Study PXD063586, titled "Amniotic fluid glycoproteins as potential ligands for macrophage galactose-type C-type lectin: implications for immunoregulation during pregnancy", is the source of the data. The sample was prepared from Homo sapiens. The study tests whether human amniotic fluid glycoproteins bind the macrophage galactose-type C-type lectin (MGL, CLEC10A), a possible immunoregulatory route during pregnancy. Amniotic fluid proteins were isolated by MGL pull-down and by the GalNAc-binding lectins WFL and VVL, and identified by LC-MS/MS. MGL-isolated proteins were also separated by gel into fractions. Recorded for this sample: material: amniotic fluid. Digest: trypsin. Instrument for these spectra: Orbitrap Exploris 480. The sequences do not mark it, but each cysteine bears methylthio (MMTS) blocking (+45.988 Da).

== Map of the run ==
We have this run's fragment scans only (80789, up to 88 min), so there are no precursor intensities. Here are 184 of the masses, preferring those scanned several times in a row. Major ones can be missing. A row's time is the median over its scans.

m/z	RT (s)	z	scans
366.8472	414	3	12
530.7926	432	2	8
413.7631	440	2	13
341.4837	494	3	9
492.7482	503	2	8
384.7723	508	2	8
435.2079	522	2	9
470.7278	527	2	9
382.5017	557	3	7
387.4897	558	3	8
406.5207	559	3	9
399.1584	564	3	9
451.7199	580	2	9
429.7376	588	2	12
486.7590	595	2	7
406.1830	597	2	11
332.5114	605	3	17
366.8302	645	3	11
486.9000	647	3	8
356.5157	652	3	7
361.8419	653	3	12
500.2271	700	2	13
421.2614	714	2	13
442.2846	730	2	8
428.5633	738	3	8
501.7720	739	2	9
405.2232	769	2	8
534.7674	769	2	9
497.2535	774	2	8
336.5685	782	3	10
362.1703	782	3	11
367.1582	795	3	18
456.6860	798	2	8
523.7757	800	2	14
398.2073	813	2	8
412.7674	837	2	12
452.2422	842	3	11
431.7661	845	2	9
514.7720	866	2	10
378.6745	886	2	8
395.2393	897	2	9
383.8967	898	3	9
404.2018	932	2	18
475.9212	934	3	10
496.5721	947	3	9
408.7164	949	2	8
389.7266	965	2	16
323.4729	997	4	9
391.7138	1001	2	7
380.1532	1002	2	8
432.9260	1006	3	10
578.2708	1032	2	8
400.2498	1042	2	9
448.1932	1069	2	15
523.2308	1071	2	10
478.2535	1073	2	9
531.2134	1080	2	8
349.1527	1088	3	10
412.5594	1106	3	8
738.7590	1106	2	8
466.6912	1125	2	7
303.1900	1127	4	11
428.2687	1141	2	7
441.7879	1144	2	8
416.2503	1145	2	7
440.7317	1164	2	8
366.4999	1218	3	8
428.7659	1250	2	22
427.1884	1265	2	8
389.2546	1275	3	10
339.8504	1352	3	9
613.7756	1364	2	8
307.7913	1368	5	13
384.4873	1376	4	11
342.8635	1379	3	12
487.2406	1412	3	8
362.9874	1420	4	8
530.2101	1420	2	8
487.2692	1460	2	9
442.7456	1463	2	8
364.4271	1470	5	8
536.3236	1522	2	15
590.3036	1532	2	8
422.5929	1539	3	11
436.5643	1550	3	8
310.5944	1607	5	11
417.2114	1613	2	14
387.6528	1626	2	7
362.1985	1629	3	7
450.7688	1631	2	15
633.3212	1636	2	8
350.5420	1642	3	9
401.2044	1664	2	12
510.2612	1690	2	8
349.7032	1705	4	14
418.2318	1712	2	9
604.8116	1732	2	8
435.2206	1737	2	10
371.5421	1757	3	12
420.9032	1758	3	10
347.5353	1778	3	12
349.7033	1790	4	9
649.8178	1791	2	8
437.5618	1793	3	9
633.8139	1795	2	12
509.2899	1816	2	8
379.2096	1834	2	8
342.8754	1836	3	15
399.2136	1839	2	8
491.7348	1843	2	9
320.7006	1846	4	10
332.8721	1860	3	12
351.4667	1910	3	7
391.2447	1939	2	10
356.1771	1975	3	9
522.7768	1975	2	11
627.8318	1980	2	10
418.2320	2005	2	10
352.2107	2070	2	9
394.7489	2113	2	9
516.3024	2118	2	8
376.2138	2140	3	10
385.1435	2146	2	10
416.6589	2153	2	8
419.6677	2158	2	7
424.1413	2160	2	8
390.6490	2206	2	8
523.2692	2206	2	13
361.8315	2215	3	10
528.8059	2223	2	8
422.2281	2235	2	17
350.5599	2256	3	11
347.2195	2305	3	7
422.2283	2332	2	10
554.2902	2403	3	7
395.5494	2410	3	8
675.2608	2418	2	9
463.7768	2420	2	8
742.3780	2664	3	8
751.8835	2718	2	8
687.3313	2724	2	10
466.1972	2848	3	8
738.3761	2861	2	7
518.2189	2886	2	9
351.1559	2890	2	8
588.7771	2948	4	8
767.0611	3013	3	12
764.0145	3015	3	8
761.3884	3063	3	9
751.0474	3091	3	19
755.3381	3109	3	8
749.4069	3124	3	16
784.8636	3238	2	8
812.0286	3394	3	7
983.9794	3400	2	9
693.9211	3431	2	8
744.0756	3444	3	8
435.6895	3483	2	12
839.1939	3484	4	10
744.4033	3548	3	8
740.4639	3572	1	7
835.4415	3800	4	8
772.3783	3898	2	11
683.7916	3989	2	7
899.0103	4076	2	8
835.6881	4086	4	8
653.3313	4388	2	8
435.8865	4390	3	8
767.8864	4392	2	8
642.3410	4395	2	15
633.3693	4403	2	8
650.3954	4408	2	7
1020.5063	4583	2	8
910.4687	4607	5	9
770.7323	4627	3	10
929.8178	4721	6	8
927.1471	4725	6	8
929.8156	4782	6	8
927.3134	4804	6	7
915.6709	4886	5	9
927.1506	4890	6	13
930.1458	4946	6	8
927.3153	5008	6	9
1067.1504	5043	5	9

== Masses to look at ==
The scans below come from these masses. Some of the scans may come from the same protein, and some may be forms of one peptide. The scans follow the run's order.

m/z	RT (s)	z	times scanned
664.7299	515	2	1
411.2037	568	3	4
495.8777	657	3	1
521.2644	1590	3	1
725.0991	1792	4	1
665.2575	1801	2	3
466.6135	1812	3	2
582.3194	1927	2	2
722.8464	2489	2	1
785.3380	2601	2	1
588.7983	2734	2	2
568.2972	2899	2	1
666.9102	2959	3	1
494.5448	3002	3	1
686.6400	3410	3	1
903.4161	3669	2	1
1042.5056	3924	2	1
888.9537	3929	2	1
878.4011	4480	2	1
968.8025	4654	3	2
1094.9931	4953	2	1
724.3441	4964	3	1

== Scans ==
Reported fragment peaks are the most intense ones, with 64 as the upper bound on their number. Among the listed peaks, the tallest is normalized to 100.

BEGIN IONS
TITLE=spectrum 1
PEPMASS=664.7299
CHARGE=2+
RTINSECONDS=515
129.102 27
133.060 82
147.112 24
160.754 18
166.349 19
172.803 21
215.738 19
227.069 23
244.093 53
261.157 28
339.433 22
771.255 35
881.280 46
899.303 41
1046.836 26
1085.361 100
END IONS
Possible sequences:
1. DQGEQCDDMNK (almost certain)
Source protein: Pappalysin-1 (PAPPA, Q13219)
Fragment assignments: 1085.361: y9, 244.093: b2, 881.280: y7-H2O, 899.303: y7, 771.255: y6, 261.157: y2, 129.102: y1-H2O, 147.112: y1, 227.069: b2-NH3

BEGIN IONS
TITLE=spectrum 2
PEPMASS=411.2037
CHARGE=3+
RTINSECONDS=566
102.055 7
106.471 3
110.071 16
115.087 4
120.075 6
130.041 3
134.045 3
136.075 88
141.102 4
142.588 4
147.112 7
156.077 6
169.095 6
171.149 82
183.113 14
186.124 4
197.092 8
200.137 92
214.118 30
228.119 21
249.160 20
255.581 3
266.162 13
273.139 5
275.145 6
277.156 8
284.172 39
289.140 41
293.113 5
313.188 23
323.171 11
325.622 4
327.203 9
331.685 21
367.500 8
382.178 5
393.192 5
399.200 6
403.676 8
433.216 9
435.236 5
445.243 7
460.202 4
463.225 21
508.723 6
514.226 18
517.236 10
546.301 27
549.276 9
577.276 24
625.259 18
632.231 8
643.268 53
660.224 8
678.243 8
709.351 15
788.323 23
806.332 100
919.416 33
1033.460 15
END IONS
Possible sequences:
1. VVNLYEDDHK (almost certain)
Source protein: Pappalysin-1 (PAPPA, Q13219)
Fragment assignments: 806.332: y6, 136.075: imm(Y), 171.149: a2, 643.268: y5, 284.172: y2, 919.416: y7, 214.118: int VN, 788.323: y6-H2O, 313.188: b3, 249.160: int LY-CO, 514.226: y4, 625.259: y5-H2O, 110.071: imm(H), 1033.460: y8, 266.162: y2-H2O, 517.236: y8^2, 327.203: int VNL, 277.156: int LY, 102.055: imm(E), 147.112: y1, 508.723: y8-NH3^2, 399.200: y3, 293.113: int YE, 186.124: int VN-CO, 142.588: y2^2

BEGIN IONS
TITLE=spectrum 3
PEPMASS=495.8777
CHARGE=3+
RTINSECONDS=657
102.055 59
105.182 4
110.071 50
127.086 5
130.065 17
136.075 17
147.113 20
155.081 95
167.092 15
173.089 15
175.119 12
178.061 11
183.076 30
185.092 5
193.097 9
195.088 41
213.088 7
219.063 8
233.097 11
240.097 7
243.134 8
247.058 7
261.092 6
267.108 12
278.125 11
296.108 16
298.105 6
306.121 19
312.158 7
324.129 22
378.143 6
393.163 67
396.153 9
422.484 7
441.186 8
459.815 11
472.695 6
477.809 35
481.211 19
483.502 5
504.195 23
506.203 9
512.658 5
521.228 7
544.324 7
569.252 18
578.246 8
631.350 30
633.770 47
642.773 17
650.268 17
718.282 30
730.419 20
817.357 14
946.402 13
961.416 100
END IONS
Possible sequences:
1. EAEGHPDVEQPCK with an M+1 precursor (almost certain)
Source protein: Pappalysin-1 (PAPPA, Q13219)
Fragment assignments: 961.416: y8, 393.163: y3, 102.055: a1, 110.071: imm(H), 633.770: y11-H2O^2, 195.088: int GH, 183.076: b2-H2O, 718.282: b7-H2O, 504.195: y4-NH3, 324.129: int EGH, 147.113: y1, 481.211: y8^2, 306.121: int EGH-H2O, 569.252: y10-H2O^2, 642.773: y11^2, 650.268: y5, 296.108: y2, 173.089: a2, 167.092: int GH-CO, 817.357: b8-H2O, 946.402: b9-H2O, 506.203: b5-H2O, 219.063: int PC-CO, 578.246: y10^2, 213.088: int PD, 521.228: y4, 312.158: int PDV, 247.058: int PC, 472.695: y8-NH3^2, 185.092: int PD-CO

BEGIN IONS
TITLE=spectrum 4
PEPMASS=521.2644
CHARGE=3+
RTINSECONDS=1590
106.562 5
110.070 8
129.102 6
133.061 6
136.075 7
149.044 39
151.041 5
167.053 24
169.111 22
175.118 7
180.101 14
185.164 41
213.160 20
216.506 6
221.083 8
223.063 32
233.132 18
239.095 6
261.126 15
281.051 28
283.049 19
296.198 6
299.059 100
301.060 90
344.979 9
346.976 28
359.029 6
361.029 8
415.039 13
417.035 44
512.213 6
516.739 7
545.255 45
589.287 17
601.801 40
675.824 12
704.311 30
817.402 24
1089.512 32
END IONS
Possible sequences:
1. VLM[+15.9949]LGGSALN[+0.9840]HNYR (almost certain)
Source protein: Pappalysin-1 (PAPPA, Q13219)
Fragment assignments: 545.255: y10^2, 185.164: a2, 601.801: y11^2, 1089.512: y10, 704.311: y5, 817.402: y6, 213.160: b2, 589.287: y4, 110.070: imm(H), 175.118: y1, 136.075: imm(Y), 516.739: y9^2, 296.198: b3-CH4SO

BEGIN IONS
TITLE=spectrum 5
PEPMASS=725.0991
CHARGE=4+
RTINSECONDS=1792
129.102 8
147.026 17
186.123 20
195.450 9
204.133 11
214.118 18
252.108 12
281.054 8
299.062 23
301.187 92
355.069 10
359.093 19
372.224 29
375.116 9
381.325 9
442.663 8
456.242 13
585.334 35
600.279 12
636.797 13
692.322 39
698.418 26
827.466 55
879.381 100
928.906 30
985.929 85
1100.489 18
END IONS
Possible sequences:
1. NHKEEMSQLTGQN[+0.9840]SGDVNVEINVAPGK with an M+1 precursor (highly likely)
Source protein: Keratin, type I cytoskeletal 9 (KRT9, P35527) (or a close relative), a common contaminant
Fragment assignments: 879.381: b16^2, 301.187: y3, 985.929: b18^2, 827.466: y8, 692.322: b12^2, 585.334: y6, 928.906: b17^2, 372.224: y4, 698.418: y7, 186.123: y2-H2O, 214.118: int VN, 456.242: int NVEI, 252.108: b2, 204.133: y2, 375.116: int N[+0.9840]SGD, 129.102: y1-H2O

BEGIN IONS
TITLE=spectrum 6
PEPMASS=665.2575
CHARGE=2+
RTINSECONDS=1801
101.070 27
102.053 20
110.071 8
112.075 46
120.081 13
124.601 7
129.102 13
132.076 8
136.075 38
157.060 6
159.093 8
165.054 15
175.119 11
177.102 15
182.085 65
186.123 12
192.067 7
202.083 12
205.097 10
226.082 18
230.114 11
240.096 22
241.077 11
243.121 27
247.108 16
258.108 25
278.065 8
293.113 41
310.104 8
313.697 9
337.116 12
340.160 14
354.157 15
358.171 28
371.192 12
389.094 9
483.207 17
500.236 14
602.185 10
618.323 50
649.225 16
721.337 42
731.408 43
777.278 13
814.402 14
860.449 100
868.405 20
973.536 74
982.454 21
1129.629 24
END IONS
Possible sequences:
1. QEIECQNQEY (almost certain)
Source protein: Keratin, type I cytoskeletal 9 (KRT9, P35527) (or a close relative), a common contaminant
Fragment assignments: 293.113: y2-H2O, 136.075: imm(Y), 101.070: a1, 258.108: b2, 240.096: b2-H2O, 102.053: imm(E), 483.207: b4-NH3, 649.225: b5, 500.236: b4, 777.278: b6, 371.192: b3, 230.114: a2

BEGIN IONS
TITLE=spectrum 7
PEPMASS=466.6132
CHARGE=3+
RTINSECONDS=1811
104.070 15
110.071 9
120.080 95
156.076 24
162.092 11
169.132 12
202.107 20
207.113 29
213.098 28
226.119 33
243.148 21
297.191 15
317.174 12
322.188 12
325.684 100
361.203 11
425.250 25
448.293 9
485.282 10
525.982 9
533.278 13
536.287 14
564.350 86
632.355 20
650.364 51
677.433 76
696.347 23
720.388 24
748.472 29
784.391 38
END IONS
Possible sequences:
1. KPAPVALAPQVLGH (almost certain)
Source protein: Pappalysin-1 (PAPPA, Q13219)
Fragment assignments: 325.684: y6^2, 564.350: b6, 677.433: b7, 650.364: y6, 226.119: int PQ, 748.472: b8, 213.098: y2, 425.250: y4, 156.076: y1, 297.191: b3, 536.287: y5-NH3, 317.174: y6-NH3^2, 361.203: y7^2, 110.071: imm(H)

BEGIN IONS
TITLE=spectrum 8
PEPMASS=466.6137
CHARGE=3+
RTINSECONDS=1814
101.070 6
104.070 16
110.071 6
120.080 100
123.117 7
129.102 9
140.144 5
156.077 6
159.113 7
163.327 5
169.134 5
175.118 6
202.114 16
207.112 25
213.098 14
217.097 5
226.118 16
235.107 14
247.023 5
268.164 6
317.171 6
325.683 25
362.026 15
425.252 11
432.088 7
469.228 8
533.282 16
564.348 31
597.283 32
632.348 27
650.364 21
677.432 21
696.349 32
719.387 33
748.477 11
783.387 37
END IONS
Same precursor as scan 7 and at about the same time. Recurring here: scan 7's b6, b7, b8, y1, y2, y4, y6 and y6^2.
Possible sequences:
1. KPAPVALAPQVLGH (highly likely)
Source protein: Pappalysin-1 (PAPPA, Q13219)
Fragment assignments: 564.348: b6, 325.683: y6^2, 650.364: y6, 677.432: b7, 213.098: y2, 748.477: b8, 425.252: y4, 268.164: int APV, 101.070: imm(Q), 156.077: y1, 317.171: y6-NH3^2, 110.071: imm(H)

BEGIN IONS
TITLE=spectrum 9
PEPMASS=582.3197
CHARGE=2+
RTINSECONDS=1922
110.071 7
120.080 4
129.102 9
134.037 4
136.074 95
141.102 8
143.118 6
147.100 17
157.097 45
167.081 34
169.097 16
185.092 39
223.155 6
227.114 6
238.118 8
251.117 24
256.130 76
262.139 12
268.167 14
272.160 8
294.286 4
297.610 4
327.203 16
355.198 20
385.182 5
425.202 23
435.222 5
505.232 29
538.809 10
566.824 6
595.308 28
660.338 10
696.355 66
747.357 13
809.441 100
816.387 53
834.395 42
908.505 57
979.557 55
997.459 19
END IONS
Possible sequences:
1. SPAVITGLYDK (almost certain)
Source protein: Pappalysin-1 (PAPPA, Q13219)
Fragment assignments: 809.441: y7, 136.074: imm(Y), 256.130: b3, 696.355: y6, 908.505: y8, 979.557: y9, 157.097: a2, 185.092: b2, 167.081: b2-H2O, 595.308: y5, 425.202: y3, 355.198: b4, 327.203: a4, 169.097: int PA, 268.167: int PAV, 262.139: y2, 538.809: y10^2, 129.102: y1-H2O, 272.160: int ITG, 238.118: b3-H2O, 141.102: int PA-CO, 435.222: int TGLY

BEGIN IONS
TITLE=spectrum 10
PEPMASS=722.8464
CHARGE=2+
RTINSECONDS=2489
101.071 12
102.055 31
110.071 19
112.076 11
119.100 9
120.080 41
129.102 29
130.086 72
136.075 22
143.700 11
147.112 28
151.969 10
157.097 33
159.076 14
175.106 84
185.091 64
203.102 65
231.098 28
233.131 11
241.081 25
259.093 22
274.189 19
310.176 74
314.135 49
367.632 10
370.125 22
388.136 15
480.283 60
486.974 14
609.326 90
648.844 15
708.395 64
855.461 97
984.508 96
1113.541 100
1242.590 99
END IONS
Possible sequences:
1. TTEEEFVEGIYK (almost certain)
Source protein: Transthyretin (TTR, P02766)
Fragment assignments: 1113.541: y9, 1242.590: y10, 855.461: y7, 984.508: y8, 609.326: y5, 175.106: a2, 310.176: y2, 130.086: y1-NH3, 203.102: b2, 185.091: b2-H2O, 708.395: y6, 480.283: y4, 314.135: b3-H2O, 120.080: imm(F), 102.055: imm(E), 129.102: y1-H2O, 147.112: y1, 231.098: int TE, 241.081: int EE-H2O, 259.093: int EE, 370.125: int EEE-H2O, 136.075: imm(Y), 388.136: int EEE

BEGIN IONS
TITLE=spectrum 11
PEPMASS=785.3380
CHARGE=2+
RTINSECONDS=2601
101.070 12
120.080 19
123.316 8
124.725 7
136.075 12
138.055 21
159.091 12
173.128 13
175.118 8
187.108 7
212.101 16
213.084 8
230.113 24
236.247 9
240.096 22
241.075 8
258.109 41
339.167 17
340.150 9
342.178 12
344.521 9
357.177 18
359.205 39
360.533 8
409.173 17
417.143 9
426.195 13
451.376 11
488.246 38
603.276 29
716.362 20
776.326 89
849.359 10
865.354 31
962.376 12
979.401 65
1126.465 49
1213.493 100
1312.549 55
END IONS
Possible sequences:
1. QEVSFNCIDEPSR (almost certain)
Source protein: Pappalysin-1 (PAPPA, Q13219)
Fragment assignments: 1213.493: y10, 776.326: precursor-H2O^2, 979.401: y8, 1312.549: y11, 1126.465: y9, 258.109: b2, 359.205: y3, 488.246: y4, 865.354: y7, 603.276: y5, 230.113: a2, 240.096: b2-H2O, 716.362: y6, 120.080: imm(F), 357.177: b3, 339.167: b3-H2O, 426.195: b4-H2O, 962.376: y8-NH3, 342.178: y3-NH3, 101.070: a1, 340.150: b3-NH3, 175.118: y1, 187.108: int VS

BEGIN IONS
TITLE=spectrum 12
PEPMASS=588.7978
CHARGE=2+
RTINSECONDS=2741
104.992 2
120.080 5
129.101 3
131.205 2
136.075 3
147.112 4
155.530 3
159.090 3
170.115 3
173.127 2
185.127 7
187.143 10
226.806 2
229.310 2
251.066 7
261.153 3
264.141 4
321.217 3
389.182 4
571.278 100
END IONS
Possible sequences: no reliable match

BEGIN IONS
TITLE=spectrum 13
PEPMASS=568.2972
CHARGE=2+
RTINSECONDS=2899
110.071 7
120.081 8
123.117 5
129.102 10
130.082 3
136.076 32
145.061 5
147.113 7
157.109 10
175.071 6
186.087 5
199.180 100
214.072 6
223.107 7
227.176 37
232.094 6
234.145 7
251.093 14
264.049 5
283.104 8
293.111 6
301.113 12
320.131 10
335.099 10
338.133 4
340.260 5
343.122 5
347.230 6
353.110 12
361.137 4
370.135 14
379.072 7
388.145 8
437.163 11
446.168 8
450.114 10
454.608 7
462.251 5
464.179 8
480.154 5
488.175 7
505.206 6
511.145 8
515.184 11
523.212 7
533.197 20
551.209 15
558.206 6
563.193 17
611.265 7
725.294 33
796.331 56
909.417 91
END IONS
Possible sequences:
1. LILANCDISK (almost certain)
Source protein: Pappalysin-1 (PAPPA, Q13219)
Fragment assignments: 199.180: a2, 909.417: y8, 796.331: y7, 227.176: b2, 725.294: y6, 450.114: int ANCD, 129.102: y1-H2O, 379.072: int NCD, 147.113: y1, 234.145: y2, 347.230: y3, 340.260: b3, 462.251: y4, 264.049: int NC, 186.087: int AN

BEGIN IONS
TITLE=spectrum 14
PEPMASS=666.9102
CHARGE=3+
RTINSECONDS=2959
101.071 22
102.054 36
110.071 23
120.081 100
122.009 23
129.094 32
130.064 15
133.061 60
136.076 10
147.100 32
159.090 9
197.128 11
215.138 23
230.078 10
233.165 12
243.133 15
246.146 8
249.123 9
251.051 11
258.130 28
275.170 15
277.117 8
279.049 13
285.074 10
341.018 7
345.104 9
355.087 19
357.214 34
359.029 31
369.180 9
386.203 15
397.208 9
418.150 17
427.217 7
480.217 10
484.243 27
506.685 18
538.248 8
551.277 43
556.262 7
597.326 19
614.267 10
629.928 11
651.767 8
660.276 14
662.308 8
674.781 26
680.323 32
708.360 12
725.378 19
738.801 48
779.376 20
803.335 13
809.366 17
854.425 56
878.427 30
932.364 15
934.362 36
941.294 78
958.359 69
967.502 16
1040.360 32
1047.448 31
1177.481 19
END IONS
Possible sequences:
1. CYFHDGDGVCEEFEQK with an M+1 precursor (highly likely)
Source protein: Pappalysin-1 (PAPPA, Q13219)
Fragment assignments: 120.081: imm(F), 941.294: b8, 958.359: y7, 551.277: y4, 102.054: imm(E), 680.323: y5, 1040.360: b9, 122.009: a1, 110.071: imm(H), 101.071: imm(Q), 809.366: y6, 386.203: y3-H2O, 275.170: y2, 230.078: int GDG, 136.076: imm(Y), 285.074: a2, 345.104: int DGDG, 662.308: y5-H2O

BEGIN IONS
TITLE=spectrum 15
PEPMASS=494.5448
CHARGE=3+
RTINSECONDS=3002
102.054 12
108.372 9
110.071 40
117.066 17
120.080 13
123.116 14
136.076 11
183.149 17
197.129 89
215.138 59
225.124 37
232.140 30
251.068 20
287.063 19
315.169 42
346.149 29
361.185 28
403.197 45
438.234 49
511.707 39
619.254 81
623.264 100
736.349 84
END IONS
Possible sequences:
1. ELGSACHLCLEGR with an M+2 precursor (almost certain)
Source protein: Pappalysin-1 (PAPPA, Q13219)
Fragment assignments: 623.264: y5, 736.349: y6, 619.254: y11^2, 215.138: a2, 110.071: imm(H), 511.707: y8^2, 225.124: b2-H2O, 232.140: y2, 361.185: y3, 287.063: int CH, 102.054: a1

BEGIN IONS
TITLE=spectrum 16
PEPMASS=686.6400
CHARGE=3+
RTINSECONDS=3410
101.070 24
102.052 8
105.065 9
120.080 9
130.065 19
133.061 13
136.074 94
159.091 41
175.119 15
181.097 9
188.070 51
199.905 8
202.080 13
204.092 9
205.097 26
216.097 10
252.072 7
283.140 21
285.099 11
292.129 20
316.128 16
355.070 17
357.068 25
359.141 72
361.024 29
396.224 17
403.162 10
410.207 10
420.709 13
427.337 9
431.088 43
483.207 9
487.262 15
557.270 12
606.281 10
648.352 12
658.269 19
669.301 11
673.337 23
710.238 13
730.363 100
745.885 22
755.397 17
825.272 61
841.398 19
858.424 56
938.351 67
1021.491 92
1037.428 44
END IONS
Possible sequences:
1. M[+15.9949]HCYLDLVYQGWQPSR (almost certain)
Source protein: Pappalysin-1 (PAPPA, Q13219)
Fragment assignments: 730.363: y6, 136.074: imm(Y), 1021.491: y8, 938.351: b7, 825.272: b6, 858.424: y7, 1037.428: b8, 159.091: imm(W), 101.070: imm(Q), 673.337: y5, 292.129: int YQ, 841.398: y7-NH3, 175.119: y1, 487.262: y4, 420.709: y7-H2O^2, 710.238: b5, 285.099: b2

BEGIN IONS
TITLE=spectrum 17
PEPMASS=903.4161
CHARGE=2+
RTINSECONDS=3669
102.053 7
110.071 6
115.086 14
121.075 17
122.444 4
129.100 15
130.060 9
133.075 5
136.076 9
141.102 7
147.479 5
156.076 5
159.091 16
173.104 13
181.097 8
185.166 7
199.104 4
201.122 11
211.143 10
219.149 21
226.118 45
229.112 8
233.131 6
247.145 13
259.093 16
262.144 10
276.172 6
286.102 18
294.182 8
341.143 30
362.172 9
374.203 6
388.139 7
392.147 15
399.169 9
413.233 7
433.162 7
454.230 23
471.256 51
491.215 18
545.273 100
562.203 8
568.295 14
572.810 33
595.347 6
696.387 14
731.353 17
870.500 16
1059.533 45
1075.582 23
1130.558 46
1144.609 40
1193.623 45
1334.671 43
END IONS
Possible sequences:
1. SSEEELAGVATWPWDK with an M+1 precursor (more likely than not)
Source protein: Pappalysin-1 (PAPPA, Q13219), if the peptide is right
Fragment assignments: 545.273: y4, 1130.558: y10, 1059.533: y9, 286.102: b3-H2O, 731.353: y5, 159.091: imm(W), 262.144: y2, 399.169: int PWD, 562.203: b5, 433.162: b4, 388.139: int EEE

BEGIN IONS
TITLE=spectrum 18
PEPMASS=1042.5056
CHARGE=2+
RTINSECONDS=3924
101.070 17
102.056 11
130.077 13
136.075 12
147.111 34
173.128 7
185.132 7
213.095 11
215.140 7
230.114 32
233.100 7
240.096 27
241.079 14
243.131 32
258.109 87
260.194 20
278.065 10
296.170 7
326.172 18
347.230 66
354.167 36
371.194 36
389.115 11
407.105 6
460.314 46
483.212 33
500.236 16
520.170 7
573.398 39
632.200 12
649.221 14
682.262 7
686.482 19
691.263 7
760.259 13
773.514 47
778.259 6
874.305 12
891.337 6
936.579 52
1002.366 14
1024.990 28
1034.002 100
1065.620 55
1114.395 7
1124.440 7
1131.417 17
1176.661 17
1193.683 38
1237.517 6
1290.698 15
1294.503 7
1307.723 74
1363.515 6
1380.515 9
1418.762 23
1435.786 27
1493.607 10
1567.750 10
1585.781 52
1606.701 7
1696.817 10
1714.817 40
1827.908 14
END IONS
Compared with scan 6, the neutral mass is about 754.50 Da heavier. Shared peaks include scan 6's b2, b3 and b4.
Possible sequences:
1. QEIECQNQEYSLLLSIK (almost certain)
Source protein: Keratin, type I cytoskeletal 9 (KRT9, P35527) (or a close relative), a common contaminant
Fragment assignments: 1034.002: precursor-NH3^2, 258.109: b2, 1307.723: y11, 347.230: y3, 1065.620: y9, 936.579: y8, 773.514: y7, 460.314: y4, 573.398: y5, 1193.683: y10, 354.167: b3-NH3, 371.194: b3, 147.111: y1, 483.212: b4-NH3, 230.114: a2, 1435.786: y12, 240.096: b2-H2O, 1418.762: y12-NH3, 260.194: y2, 686.482: y6, 101.070: a1, 1176.661: y10-NH3, 1131.417: b9-NH3, 500.236: b4, 1290.698: y11-NH3, 1002.366: b8-NH3, 760.259: b6-NH3, 632.200: b5-NH3, 874.305: b7-NH3, 136.075: imm(Y), 102.056: imm(E), 278.065: int CQ, 1493.607: b12-H2O, 1567.750: y13-NH3, 1380.515: b11-H2O, 1606.701: b13-H2O, 407.105: int ECQ, 891.337: b7

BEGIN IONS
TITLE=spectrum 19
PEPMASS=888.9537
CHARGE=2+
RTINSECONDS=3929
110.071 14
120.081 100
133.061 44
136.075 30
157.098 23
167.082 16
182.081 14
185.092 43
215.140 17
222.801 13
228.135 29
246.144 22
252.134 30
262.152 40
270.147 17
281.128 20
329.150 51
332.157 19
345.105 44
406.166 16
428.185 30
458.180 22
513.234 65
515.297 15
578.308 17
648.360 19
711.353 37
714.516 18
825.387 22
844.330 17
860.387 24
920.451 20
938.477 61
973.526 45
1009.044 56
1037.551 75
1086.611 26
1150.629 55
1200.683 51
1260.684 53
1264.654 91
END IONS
Possible sequences:
1. EALM[+15.9949]HLGGIVLNPSFY (almost certain)
Source protein: Pappalysin-1 (PAPPA, Q13219)
Fragment assignments: 120.081: imm(F), 1037.551: b10, 513.234: y4, 938.477: b9, 1150.629: b11, 329.150: y2, 185.092: int PS, 711.353: b6, 136.075: imm(Y), 228.135: int LN, 157.098: int PS-CO, 825.387: b8, 167.082: int PS-H2O, 110.071: imm(H), 182.081: y1

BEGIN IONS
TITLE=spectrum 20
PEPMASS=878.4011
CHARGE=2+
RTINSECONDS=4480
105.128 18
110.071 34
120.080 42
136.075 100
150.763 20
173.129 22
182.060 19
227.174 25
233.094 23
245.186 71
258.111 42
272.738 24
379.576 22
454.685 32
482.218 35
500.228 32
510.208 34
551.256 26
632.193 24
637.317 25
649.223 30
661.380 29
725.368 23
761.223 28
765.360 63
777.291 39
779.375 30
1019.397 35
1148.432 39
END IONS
Against scan 18, the neutral mass is about 328.21 Da lighter. Recurring here: scan 18's b2 and b4. Moved by the same mass: scan 18's y5 to 245.186 (y2 here).
Possible sequences:
1. QEIECQNQEYSLLL (almost certain)
Source protein: Keratin, type I cytoskeletal 9 (KRT9, P35527) (or a close relative), a common contaminant
Fragment assignments: 136.075: imm(Y), 245.186: y2, 258.111: b2, 1148.432: b9, 777.291: b6, 482.218: b4-H2O, 1019.397: b8, 500.228: b4, 649.223: b5, 227.174: y2-H2O

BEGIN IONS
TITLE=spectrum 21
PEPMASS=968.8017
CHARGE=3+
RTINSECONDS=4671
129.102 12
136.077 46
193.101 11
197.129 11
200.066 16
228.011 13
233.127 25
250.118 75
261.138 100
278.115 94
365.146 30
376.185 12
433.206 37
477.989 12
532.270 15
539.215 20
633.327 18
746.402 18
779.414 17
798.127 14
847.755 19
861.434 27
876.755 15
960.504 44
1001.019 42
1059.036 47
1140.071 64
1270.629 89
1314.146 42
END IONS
Possible sequences:
1. NYSPYYN[+0.9840]TIDDLKDQIVDLTVGNN[+0.9840]K (about even)
2. NYSPYYN[+0.9840]TIDDLKDQIVDLTVGN[+0.9840]NK (less likely)
3. NYSPYYNTIDDLKDQ[+0.9840]IVDLTVGNN[+0.9840]K (less likely)
4. NYSPYYNTIDDLKDQ[+0.9840]IVDLTVGN[+0.9840]NK (less likely)
Source protein: Keratin, type I cytoskeletal 9 (KRT9, P35527) (or a close relative), a common contaminant
Fragment assignments under the best match: 278.115: b2, 1270.629: y22^2, 250.118: a2, 1059.036: y19^2, 136.077: imm(Y), 960.504: y9, 1314.146: y23^2, 433.206: y4, 365.146: b3, 861.434: y8, 539.215: int PYYN[+0.9840], 633.327: y6, 746.402: y7, 532.270: y5, 376.185: y3, 129.102: y1-H2O

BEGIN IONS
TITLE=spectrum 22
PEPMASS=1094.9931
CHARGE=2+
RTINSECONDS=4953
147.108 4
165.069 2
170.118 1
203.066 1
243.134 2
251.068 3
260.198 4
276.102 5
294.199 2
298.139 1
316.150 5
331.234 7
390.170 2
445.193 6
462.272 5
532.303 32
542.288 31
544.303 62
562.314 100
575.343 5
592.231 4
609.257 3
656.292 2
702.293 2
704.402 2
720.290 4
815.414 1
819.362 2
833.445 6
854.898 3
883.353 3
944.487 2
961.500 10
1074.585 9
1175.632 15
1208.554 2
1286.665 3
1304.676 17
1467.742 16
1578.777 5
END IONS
Possible sequences:
1. SDLEM[+15.9949]Q[+0.9840]YETLQEELMALK with an M+1 precursor (highly likely)
Source protein: Keratin, type I cytoskeletal 9 (KRT9, P35527) (or a close relative), a common contaminant
Fragment assignments: 1304.676: y11, 1467.742: y12, 1175.632: y10, 961.500: y8, 1074.585: y9, 331.234: y3, 833.445: y7, 445.193: b4, 462.272: y4, 1578.777: y13-H2O, 316.150: b3, 592.231: b5, 260.198: y2, 1286.665: y11-H2O, 704.402: y6, 390.170: int LEM[+15.9949], 203.066: b2, 298.139: b3-H2O

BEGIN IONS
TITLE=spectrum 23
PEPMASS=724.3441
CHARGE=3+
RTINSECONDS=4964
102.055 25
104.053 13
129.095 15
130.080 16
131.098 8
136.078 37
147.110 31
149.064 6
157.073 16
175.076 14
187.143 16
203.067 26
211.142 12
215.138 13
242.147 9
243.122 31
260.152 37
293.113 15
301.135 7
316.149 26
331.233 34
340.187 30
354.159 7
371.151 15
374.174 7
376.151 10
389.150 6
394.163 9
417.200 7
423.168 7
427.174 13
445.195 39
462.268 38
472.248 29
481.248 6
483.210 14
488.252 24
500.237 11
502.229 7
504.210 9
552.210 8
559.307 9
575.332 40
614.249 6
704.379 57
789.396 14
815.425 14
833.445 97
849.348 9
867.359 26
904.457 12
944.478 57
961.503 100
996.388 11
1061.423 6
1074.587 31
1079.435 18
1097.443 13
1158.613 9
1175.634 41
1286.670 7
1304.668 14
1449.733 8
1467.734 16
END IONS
Possible sequences:
1. SDLEMQYETLQEELMALK (almost certain)
Source protein: Keratin, type I cytoskeletal 9 (KRT9, P35527) (or a close relative), a common contaminant
Fragment assignments: 961.503: y8, 833.445: y7, 944.478: y8-NH3, 1175.634: y10, 445.195: b4, 462.268: y4, 136.078: imm(Y), 331.233: y3, 1074.587: y9, 472.248: y8-H2O^2, 316.149: b3, 203.067: b2, 867.359: b7, 102.055: imm(E), 1079.435: b9-H2O, 1467.734: y12, 187.143: int TL-CO, 293.113: int YE, 789.396: y13-H2O^2, 1304.668: y11, 815.425: y7-H2O, 215.138: int TL, 104.053: imm(M), 1097.443: b9, 500.237: int LQEE, 996.388: b8, 376.151: int YET-H2O, 1158.613: y10-NH3, 849.348: b7-H2O, 394.163: int YET, 242.147: int LQ, 552.210: int EMQY, 1449.733: y12-H2O, 423.168: int MQY, 417.200: a4, 374.174: int LEM, 1286.670: y11-H2O, 502.229: int LEMQ, 389.150: int EMQ, 481.248: y8^2

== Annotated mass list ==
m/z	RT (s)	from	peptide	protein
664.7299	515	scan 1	DQGEQCDDMNK	PAPPA
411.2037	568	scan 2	VVNLYEDDHK	PAPPA
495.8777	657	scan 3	EAEGHPDVEQPCK with an M+1 precursor	PAPPA
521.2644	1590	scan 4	VLM[+15.9949]LGGSALN[+0.9840]HNYR	PAPPA
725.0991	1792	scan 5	NHKEEMSQLTGQN[+0.9840]SGDVNVEINVAPGK with an M+1 precursor	KRT9 (or a close relative), a contaminant
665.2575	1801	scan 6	QEIECQNQEY	KRT9 (or a close relative), a contaminant
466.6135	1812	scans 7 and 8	KPAPVALAPQVLGH	PAPPA
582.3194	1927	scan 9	SPAVITGLYDK	PAPPA
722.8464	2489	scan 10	TTEEEFVEGIYK	TTR
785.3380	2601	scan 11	QEVSFNCIDEPSR	PAPPA
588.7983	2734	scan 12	not assigned	-
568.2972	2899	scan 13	LILANCDISK	PAPPA
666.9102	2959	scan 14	CYFHDGDGVCEEFEQK with an M+1 precursor	PAPPA
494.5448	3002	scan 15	ELGSACHLCLEGR with an M+2 precursor	PAPPA
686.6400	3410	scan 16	M[+15.9949]HCYLDLVYQGWQPSR	PAPPA
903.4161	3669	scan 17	SSEEELAGVATWPWDK with an M+1 precursor (uncertain)	PAPPA, if the peptide is right
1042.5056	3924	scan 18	QEIECQNQEYSLLLSIK	KRT9 (or a close relative), a contaminant
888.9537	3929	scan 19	EALM[+15.9949]HLGGIVLNPSFY	PAPPA
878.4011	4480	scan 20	QEIECQNQEYSLLL	KRT9 (or a close relative), a contaminant
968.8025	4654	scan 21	NYSPYYN[+0.9840]TIDDLKDQIVDLTVGNN[+0.9840]K (site uncertain)	KRT9 (or a close relative), a contaminant
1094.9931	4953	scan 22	SDLEM[+15.9949]Q[+0.9840]YETLQEELMALK with an M+1 precursor	KRT9 (or a close relative), a contaminant
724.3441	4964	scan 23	SDLEMQYETLQEELMALK	KRT9 (or a close relative), a contaminant

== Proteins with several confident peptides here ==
- Scans 1, 2, 3, 4, 7, 8, 9, 11, 13, 14, 15, 16 and 19: 12 peptides of Pappalysin-1 (PAPPA, Q13219). These scans cover residues 133-143, 237-250, 357-366, 409-418, 536-551, 655-684, 705-717, 742-754, 955-965 and 977-1005 of its 1627 residues. Scan 17 may belong here too.
- Scans 5, 6, 18, 20, 21, 22 and 23: 6 peptides of Keratin, type I cytoskeletal 9 (KRT9, P35527), a common contaminant. These scans cover residues 200-224, 272-289, 291-317 and 428-444 of its 623 residues.